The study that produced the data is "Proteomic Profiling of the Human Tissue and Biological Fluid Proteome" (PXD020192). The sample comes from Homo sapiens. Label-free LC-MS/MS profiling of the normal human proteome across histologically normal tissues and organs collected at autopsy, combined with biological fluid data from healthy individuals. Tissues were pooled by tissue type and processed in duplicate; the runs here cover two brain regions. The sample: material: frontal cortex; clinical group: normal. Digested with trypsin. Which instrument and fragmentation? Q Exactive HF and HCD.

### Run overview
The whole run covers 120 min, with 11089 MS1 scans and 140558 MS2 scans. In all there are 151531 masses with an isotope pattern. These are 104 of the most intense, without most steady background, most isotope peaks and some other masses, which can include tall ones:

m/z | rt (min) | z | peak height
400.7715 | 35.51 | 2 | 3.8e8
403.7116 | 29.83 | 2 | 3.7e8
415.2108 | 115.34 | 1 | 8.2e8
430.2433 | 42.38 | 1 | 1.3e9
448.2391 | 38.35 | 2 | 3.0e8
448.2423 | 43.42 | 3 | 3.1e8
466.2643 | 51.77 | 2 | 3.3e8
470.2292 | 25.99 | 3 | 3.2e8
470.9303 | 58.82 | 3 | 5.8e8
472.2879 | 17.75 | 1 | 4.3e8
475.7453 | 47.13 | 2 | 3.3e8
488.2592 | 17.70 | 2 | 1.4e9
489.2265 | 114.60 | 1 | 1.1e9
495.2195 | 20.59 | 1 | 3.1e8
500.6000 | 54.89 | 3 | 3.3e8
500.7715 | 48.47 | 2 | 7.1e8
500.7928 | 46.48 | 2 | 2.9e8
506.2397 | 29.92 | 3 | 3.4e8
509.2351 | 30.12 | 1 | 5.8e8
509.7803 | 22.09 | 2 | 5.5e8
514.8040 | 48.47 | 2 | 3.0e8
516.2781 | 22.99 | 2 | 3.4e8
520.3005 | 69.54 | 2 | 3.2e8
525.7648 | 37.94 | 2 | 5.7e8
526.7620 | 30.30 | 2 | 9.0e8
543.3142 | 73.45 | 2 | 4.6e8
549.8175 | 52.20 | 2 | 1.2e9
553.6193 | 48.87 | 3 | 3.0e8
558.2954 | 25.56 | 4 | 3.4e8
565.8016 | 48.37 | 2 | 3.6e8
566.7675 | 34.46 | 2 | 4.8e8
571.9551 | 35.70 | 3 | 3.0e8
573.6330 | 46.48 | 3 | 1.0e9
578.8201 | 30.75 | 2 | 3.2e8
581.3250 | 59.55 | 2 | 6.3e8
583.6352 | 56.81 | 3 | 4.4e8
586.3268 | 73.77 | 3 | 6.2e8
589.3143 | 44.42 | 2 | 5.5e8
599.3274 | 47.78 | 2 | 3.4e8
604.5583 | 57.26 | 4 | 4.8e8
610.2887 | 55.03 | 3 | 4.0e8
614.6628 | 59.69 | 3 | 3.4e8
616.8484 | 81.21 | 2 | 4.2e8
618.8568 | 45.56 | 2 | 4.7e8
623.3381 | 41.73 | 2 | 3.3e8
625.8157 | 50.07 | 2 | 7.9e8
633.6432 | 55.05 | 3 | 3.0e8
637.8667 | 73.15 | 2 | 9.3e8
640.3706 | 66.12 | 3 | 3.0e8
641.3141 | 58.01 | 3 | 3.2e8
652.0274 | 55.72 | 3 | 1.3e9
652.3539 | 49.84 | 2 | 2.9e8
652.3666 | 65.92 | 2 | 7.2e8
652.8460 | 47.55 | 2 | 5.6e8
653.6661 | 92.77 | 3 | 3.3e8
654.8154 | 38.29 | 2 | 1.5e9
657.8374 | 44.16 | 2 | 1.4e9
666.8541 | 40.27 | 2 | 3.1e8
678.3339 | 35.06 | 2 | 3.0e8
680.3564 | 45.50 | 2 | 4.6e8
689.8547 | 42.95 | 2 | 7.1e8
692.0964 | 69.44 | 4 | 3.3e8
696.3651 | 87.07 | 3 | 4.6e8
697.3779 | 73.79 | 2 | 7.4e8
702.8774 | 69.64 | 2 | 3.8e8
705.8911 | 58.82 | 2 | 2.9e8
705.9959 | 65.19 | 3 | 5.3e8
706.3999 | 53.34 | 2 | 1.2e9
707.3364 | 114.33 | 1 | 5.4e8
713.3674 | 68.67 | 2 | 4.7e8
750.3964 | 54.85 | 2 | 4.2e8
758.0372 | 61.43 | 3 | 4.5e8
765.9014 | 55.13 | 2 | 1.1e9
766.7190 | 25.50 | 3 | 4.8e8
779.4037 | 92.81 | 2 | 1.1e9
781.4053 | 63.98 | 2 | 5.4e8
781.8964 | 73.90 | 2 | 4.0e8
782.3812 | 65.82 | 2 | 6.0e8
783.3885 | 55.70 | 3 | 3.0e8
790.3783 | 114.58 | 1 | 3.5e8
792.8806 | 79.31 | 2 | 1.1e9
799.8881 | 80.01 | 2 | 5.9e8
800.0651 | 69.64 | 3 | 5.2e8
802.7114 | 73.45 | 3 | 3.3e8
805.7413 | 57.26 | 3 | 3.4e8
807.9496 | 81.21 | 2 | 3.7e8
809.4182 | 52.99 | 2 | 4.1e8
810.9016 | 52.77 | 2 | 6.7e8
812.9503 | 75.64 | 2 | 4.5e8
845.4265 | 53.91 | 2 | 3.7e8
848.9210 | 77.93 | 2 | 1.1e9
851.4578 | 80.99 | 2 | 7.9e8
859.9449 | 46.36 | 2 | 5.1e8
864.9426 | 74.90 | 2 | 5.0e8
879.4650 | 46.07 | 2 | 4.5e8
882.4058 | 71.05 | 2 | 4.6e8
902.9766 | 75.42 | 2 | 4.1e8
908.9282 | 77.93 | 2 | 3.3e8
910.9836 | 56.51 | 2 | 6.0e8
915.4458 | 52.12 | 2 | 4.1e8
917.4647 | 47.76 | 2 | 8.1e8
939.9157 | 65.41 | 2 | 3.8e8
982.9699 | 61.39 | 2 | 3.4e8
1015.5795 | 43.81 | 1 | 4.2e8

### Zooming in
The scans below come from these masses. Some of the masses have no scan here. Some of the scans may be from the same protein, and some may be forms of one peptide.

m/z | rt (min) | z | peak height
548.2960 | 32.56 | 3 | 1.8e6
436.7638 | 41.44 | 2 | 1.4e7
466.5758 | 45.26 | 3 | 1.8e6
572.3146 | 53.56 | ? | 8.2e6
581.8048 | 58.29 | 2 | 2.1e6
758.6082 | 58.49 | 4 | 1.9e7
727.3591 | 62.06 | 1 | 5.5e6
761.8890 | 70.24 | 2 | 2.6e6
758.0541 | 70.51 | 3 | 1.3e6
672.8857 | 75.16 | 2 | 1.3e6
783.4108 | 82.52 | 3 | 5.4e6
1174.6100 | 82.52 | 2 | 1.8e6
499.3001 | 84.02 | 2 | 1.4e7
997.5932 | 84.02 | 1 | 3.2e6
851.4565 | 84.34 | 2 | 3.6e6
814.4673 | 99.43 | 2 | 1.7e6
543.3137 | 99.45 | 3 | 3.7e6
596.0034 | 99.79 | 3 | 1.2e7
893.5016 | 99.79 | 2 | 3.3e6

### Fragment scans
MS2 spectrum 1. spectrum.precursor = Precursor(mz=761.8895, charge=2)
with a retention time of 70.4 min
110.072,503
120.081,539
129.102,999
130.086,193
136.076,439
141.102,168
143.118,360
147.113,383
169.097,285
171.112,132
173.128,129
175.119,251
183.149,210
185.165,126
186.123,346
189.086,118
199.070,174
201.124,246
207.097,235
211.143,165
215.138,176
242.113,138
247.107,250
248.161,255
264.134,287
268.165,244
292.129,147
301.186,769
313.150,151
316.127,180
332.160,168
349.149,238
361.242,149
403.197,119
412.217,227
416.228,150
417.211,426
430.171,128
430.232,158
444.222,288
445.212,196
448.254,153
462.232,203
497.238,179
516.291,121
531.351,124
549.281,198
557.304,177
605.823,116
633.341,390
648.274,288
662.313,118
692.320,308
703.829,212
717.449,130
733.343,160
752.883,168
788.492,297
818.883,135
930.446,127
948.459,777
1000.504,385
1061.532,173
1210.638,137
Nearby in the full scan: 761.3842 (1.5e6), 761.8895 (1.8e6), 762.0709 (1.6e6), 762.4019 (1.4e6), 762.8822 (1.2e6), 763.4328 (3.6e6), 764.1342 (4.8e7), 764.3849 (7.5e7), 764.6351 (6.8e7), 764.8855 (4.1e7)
Likeliest peptide: QYGIIPW[+31.9898]NAFPGK, 85%; else something else, 15%
From: Neuronal membrane glycoprotein M6-b (GPM6B, Q13491)
Annotated peaks:
ion	m/z
Imm-F	120.081
y1-18	129.102
y1-17	130.086
Imm-Y	136.076
y1	147.113
y2-18	186.123
a2	264.134
b2	292.129
y3	301.186
b3	349.149
internal-PW[+31.9898]N	430.171
b4-18	444.222
b4-17	445.212
y4	448.254
b4	462.232
b5-18	557.304
y6	633.341
internal-PW[+31.9898]NAF	648.274
prec-18^2+	752.883
y8	948.459
y9	1061.532

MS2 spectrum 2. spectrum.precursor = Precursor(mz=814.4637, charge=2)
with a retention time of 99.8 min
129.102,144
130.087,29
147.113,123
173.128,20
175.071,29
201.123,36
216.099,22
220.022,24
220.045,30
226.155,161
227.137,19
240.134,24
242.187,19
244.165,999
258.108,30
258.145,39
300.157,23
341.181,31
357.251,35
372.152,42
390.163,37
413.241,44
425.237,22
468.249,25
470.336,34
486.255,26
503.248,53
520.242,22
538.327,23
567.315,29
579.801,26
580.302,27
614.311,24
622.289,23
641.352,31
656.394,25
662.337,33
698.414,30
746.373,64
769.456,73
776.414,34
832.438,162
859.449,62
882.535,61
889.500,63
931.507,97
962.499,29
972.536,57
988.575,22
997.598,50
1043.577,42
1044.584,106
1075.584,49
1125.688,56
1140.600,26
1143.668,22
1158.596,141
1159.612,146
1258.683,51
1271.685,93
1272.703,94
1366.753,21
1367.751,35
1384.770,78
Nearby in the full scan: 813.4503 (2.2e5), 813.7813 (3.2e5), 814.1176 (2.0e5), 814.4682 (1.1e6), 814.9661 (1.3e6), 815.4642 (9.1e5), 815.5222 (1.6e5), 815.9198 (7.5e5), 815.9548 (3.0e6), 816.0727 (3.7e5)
Likeliest peptide: SSTNLKDILADLIPK, 99%
From: Citrate synthase, mitochondrial (CS, O75390)
Annotated peaks:
ion	m/z
y1-18	129.102
y1-17	130.087
y1	147.113
b2	175.071
internal-TN	216.099
y2-18	226.155
y2-17	227.137
internal-LK	242.187
y2	244.165
b3-18	258.108
internal-LAD	300.157
y3	357.251
b4-18	372.152
b4	390.163
internal-DILA	413.241
y4	470.336
b5	503.248
b11^2+	579.801
b11^2+ iso1	580.302
b6-17	614.311
y6	656.394
b7	746.373
b8	859.449
b9	972.536
y9	997.598
b10	1043.577
y10	1125.688
b11-18	1140.600
b11	1158.596
b12	1271.685
b13-18	1366.753
b13-17	1367.751
b13	1384.770

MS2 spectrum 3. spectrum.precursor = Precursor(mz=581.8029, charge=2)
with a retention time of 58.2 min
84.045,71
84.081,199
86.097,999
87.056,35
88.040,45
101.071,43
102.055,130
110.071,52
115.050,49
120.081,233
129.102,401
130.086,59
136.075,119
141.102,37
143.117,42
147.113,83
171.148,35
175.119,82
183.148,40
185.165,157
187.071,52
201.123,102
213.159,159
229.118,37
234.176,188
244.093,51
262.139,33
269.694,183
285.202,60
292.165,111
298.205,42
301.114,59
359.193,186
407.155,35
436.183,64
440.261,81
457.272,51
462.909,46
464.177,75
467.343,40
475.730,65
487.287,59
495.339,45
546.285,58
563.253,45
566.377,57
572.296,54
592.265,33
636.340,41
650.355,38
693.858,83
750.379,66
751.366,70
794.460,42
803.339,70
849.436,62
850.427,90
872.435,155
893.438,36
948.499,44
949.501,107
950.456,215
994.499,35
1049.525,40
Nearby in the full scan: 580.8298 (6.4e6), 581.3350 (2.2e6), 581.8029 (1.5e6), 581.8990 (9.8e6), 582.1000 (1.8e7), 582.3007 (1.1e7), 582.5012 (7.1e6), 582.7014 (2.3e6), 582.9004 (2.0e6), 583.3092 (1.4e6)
Likeliest peptide: IVGGGEYKPDK, 90%
From: CD99 antigen-like protein 2 (CD99L2, Q8TCZ2)
Annotated peaks:
ion	m/z
Imm-E-18	84.045
Imm-K-17	84.081
Imm-L/I	86.097
Imm-D	88.040
Imm-E	102.055
y1-18	129.102
y1-17	130.086
Imm-Y	136.075
y1	147.113
a2	185.165
b2	213.159
internal-GGE	244.093
y2	262.139
internal-GGGE	301.114
y3	359.193
internal-GGEY	407.155
y9^2+	475.730
y4	487.287
y5	650.355
y8	893.438
y9	950.456
y10	1049.525

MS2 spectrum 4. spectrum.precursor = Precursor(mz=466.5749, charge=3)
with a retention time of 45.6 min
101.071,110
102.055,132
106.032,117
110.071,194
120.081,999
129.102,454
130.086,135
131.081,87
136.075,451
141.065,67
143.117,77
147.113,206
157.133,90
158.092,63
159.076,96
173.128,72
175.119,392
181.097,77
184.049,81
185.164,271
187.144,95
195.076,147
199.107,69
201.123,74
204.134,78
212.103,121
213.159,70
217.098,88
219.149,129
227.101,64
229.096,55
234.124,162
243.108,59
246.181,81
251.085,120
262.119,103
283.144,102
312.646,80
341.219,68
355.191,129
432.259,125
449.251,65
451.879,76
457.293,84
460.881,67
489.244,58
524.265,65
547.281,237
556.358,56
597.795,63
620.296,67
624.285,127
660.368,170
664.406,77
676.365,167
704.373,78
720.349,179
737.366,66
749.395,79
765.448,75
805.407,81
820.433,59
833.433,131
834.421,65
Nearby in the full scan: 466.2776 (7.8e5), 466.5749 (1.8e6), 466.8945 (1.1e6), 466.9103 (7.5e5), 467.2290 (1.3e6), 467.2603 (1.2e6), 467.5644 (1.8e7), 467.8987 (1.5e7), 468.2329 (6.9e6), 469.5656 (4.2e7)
Likeliest peptide: NFANDATFEIKK, 90%
From: Pyruvate dehydrogenase E1 component subunit alpha, somatic form, mitochondrial (PDHA1, P08559)
Annotated peaks:
ion	m/z
Imm-E	102.055
Imm-F	120.081
y1-18	129.102
y1-17	130.086
y1	147.113
a2	234.124
b2	262.119
y5	664.406
y6	765.448

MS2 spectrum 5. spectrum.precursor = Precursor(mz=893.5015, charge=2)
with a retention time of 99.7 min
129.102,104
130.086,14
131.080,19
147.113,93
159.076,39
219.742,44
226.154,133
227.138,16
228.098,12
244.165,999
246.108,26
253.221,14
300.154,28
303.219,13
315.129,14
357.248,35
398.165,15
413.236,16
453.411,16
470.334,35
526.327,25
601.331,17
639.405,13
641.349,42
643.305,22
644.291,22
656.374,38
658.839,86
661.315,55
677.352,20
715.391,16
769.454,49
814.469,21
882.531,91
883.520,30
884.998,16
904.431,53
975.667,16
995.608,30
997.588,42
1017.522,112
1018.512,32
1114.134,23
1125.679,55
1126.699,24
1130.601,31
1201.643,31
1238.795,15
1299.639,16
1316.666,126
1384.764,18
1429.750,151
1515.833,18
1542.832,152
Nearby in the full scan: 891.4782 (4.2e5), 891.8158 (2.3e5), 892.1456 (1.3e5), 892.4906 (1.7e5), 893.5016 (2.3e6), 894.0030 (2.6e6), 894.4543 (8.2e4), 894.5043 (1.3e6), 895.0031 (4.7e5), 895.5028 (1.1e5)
Relative to scan 2, this peptide measures about 158.08 Da heavier. Recurring here: that scan's y1, y2, y3, y4, y9 and y10. Shifted by that mass: scan 2's b5 to 661.315 (b7 here), b7 to 904.431 (b9 here), b8 to 1017.522 (b10 here), b9 to 1130.601 (b11 here), b10 to 1201.643 (b12 here).
Likeliest peptide: SASSTNLKDILADLIPK, 99%
From: Citrate synthase, mitochondrial (CS, O75390)
Annotated peaks:
ion	m/z
y1-18	129.102
y1-17	130.086
a2	131.080
y1	147.113
b2	159.076
y2-18	226.154
y2-17	227.138
b3-18	228.098
y2	244.165
b3	246.108
internal-LAD	300.154
b4-18	315.129
y3	357.248
internal-DILA	413.236
y4	470.334
b12^2+	601.331
b7-18	643.305
b7-17	644.291
b13^2+	658.839
b7	661.315
y15^2+	814.469
prec-17^2+	884.998
b9	904.431
y9	997.588
b10	1017.522
y10	1125.679
b11	1130.601
b12	1201.643
b13-17	1299.639
b13	1316.666
b14	1429.750
b15	1542.832

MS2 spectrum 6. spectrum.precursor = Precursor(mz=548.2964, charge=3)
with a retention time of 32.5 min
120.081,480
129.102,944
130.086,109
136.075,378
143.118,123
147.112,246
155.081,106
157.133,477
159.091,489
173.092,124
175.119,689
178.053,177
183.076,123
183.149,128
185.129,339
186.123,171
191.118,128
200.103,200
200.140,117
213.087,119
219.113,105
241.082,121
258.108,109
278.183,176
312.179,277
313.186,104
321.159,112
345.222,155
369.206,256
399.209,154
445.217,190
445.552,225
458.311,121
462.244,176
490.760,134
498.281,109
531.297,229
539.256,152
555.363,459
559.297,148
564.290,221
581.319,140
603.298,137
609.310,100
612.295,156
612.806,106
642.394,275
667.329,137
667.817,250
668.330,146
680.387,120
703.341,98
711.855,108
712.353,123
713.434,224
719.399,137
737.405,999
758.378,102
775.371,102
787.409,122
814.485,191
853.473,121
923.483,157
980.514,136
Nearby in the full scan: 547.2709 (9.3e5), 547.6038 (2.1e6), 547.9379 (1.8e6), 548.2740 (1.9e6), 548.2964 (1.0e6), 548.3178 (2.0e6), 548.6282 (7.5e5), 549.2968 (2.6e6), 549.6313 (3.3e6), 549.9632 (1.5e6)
Likeliest peptide: GKELSDQATASPIVAR, 99%
From: WD repeat-containing protein 44 (WDR44, Q5JSH3)
Annotated peaks:
ion	m/z
y1	175.119
b2	186.123
y5^2+	278.183
y6-17^2+	313.186
y3	345.222
y4	458.311
y10-18^2+	498.281
y5	555.363
b6-18	612.295
y6	642.394
y7	713.434
b7	758.378
y8	814.485

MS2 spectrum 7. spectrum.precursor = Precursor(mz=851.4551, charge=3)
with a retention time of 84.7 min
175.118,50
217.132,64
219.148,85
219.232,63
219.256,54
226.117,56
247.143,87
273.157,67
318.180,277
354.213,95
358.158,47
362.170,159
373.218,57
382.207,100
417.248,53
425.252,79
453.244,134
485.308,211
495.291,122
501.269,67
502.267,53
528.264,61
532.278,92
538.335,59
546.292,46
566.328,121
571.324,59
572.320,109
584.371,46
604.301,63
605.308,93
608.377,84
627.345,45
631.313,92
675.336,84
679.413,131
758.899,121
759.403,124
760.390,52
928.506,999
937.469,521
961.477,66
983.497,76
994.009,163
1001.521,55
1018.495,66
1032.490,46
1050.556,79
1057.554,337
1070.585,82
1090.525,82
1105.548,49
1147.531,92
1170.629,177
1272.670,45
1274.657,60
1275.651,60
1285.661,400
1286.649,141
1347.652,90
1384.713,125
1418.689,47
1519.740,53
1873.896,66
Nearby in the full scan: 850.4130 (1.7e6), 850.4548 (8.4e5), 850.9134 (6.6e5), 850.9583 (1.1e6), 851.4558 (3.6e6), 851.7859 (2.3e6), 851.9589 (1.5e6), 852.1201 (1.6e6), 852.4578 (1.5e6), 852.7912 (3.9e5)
Likeliest peptide: APGGGLILPGSLTASLEC[+57.0215]VKEETPR, 99%
From: APC membrane recruitment protein 2 (AMER2, Q8N7J2)
Annotated peaks:
ion	m/z
y1	175.118
b3	226.117
y3	373.218
internal-PGGGL	382.207
a6	425.252
b6	453.244
internal-PGGGLI	495.291
a7	538.335
b7	566.328
b8	679.413
y6	759.403
y17^2+	937.469
y18^2+	994.009
y8	1018.495
y19^2+	1050.556
y9	1147.531
y11	1347.652
y12	1418.689
y13	1519.740

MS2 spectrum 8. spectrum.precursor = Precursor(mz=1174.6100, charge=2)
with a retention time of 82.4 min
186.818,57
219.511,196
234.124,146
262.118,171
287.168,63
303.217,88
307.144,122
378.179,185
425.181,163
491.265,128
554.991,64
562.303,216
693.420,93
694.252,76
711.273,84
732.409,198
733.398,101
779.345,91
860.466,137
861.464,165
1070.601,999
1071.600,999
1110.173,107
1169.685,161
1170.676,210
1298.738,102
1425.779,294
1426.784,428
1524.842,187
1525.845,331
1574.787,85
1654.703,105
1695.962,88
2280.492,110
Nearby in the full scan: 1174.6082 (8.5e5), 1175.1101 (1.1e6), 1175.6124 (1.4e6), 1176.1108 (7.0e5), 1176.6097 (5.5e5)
Likeliest peptide: NFYGGN[+0.9840]GIVGAQVPLGAGIALAC[+57.0215]K, 95%
From: Pyruvate dehydrogenase E1 component subunit alpha, somatic form, mitochondrial (PDHA1, P08559)
Annotated peaks:
ion	m/z
a2	234.124
b2	262.118
y2	307.144
y3	378.179
b3	425.181
y4	491.265
y5	562.303
b7-17	694.252
b7	711.273
y7	732.409
y9	860.466
y11	1070.601
y11 iso1	1071.600
y12	1169.685
y15	1425.779
y15 iso1	1426.784
y16	1524.842
y16 iso1	1525.845

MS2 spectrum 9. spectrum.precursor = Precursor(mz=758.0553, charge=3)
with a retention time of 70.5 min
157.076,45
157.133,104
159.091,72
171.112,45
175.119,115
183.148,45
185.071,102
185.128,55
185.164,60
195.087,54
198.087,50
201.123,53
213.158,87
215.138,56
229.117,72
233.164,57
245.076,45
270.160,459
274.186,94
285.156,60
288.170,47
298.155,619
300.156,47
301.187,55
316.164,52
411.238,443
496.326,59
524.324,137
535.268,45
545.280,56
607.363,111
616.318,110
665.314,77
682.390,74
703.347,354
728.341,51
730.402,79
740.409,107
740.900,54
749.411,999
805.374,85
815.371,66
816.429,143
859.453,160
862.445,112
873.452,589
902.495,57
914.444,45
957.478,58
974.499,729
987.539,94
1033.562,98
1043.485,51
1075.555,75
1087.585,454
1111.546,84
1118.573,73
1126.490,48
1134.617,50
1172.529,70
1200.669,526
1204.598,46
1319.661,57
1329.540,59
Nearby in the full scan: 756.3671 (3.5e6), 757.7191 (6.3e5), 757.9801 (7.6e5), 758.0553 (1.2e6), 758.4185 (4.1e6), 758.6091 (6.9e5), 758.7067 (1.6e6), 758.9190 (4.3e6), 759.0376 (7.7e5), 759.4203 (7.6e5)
Likeliest peptide: M[+15.9949]VNS[-18.0106]NLASVEELKEIDVEVR, 20%; else M[+15.9949]VNSNLAS[-18.0106]VEELKEIDVEVR, 10%; else M[+15.9949]VNSNLASVE[-18.0106]ELKEIDVEVR, 5%; else something else, 65%
The fragments leave the site open.
From: Pyruvate dehydrogenase E1 component subunit alpha, somatic form, mitochondrial (PDHA1, P08559), if the peptide is right
Annotated peaks (best match):
ion	m/z
y1	175.119
y2	274.186
b7	728.341
y6	730.402
b8	815.371
y7	859.453
b9	914.444
y8	987.539
b10	1043.485
b11	1172.529

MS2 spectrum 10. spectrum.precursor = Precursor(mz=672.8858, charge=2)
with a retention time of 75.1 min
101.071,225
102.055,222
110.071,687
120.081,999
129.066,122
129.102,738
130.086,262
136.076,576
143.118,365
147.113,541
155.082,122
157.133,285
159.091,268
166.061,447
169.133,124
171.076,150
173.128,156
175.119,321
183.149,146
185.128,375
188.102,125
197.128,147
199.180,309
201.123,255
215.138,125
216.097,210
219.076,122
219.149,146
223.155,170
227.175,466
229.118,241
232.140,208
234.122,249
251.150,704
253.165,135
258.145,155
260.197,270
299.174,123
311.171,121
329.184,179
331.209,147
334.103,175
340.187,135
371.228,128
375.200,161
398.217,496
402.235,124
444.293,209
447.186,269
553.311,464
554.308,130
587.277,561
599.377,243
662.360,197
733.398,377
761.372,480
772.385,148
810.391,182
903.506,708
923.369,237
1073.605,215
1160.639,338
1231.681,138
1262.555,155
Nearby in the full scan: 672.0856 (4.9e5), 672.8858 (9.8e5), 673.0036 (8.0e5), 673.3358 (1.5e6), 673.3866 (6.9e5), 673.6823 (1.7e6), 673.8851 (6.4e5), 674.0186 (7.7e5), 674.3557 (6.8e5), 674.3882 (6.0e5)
Likeliest peptide: IASGLGLAW[+31.9898]IVGR, 90%
From: Glutathione S-transferase 3, mitochondrial (MGST3, O14880)
Annotated peaks:
ion	m/z
a2	157.133
Imm-W	159.091
y1	175.119
b2	185.128
internal-ASG	216.097
y2	232.140
internal-SGL	258.145
b4-18	311.171
b4	329.184
y3	331.209
y4	444.293
y5	662.360
y6	733.398
y8	903.506
y10	1073.605
y11	1160.639
y12	1231.681

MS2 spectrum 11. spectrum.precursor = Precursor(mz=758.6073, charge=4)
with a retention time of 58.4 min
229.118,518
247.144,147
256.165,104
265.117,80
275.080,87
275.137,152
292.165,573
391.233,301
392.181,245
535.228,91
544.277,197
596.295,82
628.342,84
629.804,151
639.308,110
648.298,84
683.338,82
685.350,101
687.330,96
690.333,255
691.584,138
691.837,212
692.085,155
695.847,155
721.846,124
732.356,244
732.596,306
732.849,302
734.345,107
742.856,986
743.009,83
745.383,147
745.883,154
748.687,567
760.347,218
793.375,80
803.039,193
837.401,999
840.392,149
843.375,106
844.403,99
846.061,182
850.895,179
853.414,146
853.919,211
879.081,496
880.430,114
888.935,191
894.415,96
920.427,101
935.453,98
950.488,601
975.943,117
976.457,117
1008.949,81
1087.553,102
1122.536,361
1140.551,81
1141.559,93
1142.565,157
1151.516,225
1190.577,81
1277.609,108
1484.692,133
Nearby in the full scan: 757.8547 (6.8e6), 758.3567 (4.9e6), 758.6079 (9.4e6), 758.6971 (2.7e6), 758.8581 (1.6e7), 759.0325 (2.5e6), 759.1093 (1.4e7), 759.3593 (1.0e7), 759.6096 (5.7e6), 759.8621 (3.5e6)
Likeliest peptide: YKVEYPIM[+57.0215]YSTDPENGHIFNC[+57.0215]IQR, 75%; else something else, 25%
From: Glutathione S-transferase 3, mitochondrial (MGST3, O14880), if the peptide is right
Annotated peaks:
ion	m/z
internal-VE	229.118
internal-NC[+57.0215]	275.080
b2-17	275.137
b2	292.165
b3	391.233
internal-VEY	392.181
internal-PENGH	535.228
y8^2+	544.277
y10^2+	629.804
b5	683.338
y5	690.333
y12-17^2+	734.345
y12^2+	742.856
y6	837.401
y14^2+	850.895
y15^2+	894.415
y7	950.488
y16^2+	975.943
y8	1087.553
y12	1484.692

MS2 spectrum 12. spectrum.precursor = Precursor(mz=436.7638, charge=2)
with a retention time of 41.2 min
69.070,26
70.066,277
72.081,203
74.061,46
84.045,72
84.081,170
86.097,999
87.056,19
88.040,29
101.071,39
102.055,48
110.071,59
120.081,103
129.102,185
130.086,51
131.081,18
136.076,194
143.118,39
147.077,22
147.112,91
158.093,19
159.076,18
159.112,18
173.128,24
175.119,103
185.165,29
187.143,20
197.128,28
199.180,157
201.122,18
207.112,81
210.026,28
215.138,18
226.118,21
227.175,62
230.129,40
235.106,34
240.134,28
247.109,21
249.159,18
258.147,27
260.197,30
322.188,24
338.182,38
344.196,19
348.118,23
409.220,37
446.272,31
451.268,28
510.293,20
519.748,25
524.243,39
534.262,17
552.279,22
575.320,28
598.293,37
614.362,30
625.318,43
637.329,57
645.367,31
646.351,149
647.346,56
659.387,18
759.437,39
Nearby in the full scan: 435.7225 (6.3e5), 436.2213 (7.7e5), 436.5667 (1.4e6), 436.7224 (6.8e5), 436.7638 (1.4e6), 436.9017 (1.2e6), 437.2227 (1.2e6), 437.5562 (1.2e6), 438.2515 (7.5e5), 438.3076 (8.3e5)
Likeliest peptide: ILAELTGR, 80%; else something else, 20%
From: Pyruvate dehydrogenase E1 component subunit alpha, somatic form, mitochondrial (PDHA1, P08559) (or a close relative), if the peptide is right
Annotated peaks:
ion	m/z
Imm-T	74.061
Imm-E-18	84.045
Imm-L/I	86.097
Imm-E	102.055
y1-17	158.093
y1	175.119
a2	199.180
b2	227.175
y4	446.272
y5	575.320
y6	646.351
y7	759.437

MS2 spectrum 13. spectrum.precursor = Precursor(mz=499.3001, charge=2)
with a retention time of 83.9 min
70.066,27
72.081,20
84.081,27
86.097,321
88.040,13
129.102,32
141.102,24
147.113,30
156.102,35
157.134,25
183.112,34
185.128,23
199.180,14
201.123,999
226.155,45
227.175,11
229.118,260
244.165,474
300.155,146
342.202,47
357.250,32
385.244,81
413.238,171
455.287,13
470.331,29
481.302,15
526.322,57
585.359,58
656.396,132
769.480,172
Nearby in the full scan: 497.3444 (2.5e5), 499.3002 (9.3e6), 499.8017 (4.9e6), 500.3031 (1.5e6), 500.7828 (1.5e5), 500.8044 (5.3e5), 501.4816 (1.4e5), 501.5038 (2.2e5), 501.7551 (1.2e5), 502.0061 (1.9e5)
Compared with scan 2, the neutral mass is about 630.33 Da lighter. Recurring here: scan 2's y1, y2, y3, y4 and y6. Shifted by that mass: scan 2's b8 to 229.118 (b2 here), b9 to 342.202 (b3 here), b10 to 413.238 (b4 here).
Likeliest peptide: DILADLIPK, 99%
From: Citrate synthase, mitochondrial (CS, O75390)
Annotated peaks:
ion	m/z
Imm-P	70.066
Imm-K-17	84.081
Imm-L/I	86.097
a1	88.040
y1-18	129.102
y1	147.113
internal-LA-28	157.134
internal-LA	185.128
internal-IL-28	199.180
a2	201.123
y2-18	226.155
internal-IL	227.175
b2	229.118
y2	244.165
internal-LAD	300.155
b3	342.202
y3	357.250
y7^2+	385.244
b4	413.238
y4	470.331
y5	585.359
y6	656.396
y7	769.480

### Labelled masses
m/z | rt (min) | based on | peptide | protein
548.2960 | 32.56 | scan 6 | GKELSDQATASPIVAR | WDR44
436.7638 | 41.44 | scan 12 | ILAELTGR (uncertain) | PDHA1 (or a close relative), if the peptide is right
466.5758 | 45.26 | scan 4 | NFANDATFEIKK | PDHA1
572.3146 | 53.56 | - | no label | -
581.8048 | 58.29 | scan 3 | IVGGGEYKPDK | CD99L2
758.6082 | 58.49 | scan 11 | YKVEYPIM[+57.0215]YSTDPENGHIFNC[+57.0215]IQR (uncertain) | MGST3, if the peptide is right
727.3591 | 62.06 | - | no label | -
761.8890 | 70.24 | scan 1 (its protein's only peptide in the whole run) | QYGIIPW[+31.9898]NAFPGK | GPM6B (rests on one peptide)
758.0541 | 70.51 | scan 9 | M[+15.9949]VNS[-18.0106]NLASVEELKEIDVEVR (only a guess) | PDHA1, if the peptide is right
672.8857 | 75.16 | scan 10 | IASGLGLAW[+31.9898]IVGR | MGST3
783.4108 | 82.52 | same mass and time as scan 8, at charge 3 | NFYGGN[+0.9840]GIVGAQVPLGAGIALAC[+57.0215]K | PDHA1
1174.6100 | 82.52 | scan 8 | NFYGGN[+0.9840]GIVGAQVPLGAGIALAC[+57.0215]K | PDHA1
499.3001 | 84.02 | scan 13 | DILADLIPK | CS
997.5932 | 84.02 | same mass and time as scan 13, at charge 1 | DILADLIPK | CS
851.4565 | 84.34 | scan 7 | APGGGLILPGSLTASLEC[+57.0215]VKEETPR | AMER2
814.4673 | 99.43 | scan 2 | SSTNLKDILADLIPK | CS
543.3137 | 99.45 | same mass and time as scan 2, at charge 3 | SSTNLKDILADLIPK | CS
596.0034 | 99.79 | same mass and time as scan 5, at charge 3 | SASSTNLKDILADLIPK | CS
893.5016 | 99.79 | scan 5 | SASSTNLKDILADLIPK | CS

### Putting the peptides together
- Scans 2, 5 and 13: 3 peptides of Citrate synthase, mitochondrial (CS, O75390). These scans cover residues 27-43 of its 466 residues.
- Scans 4 and 8: 2 peptides of Pyruvate dehydrogenase E1 component subunit alpha, somatic form, mitochondrial (PDHA1, P08559). These scans cover residues 29-40 and 159-182 of its 390 residues. Scans 9 and 12 may belong here too.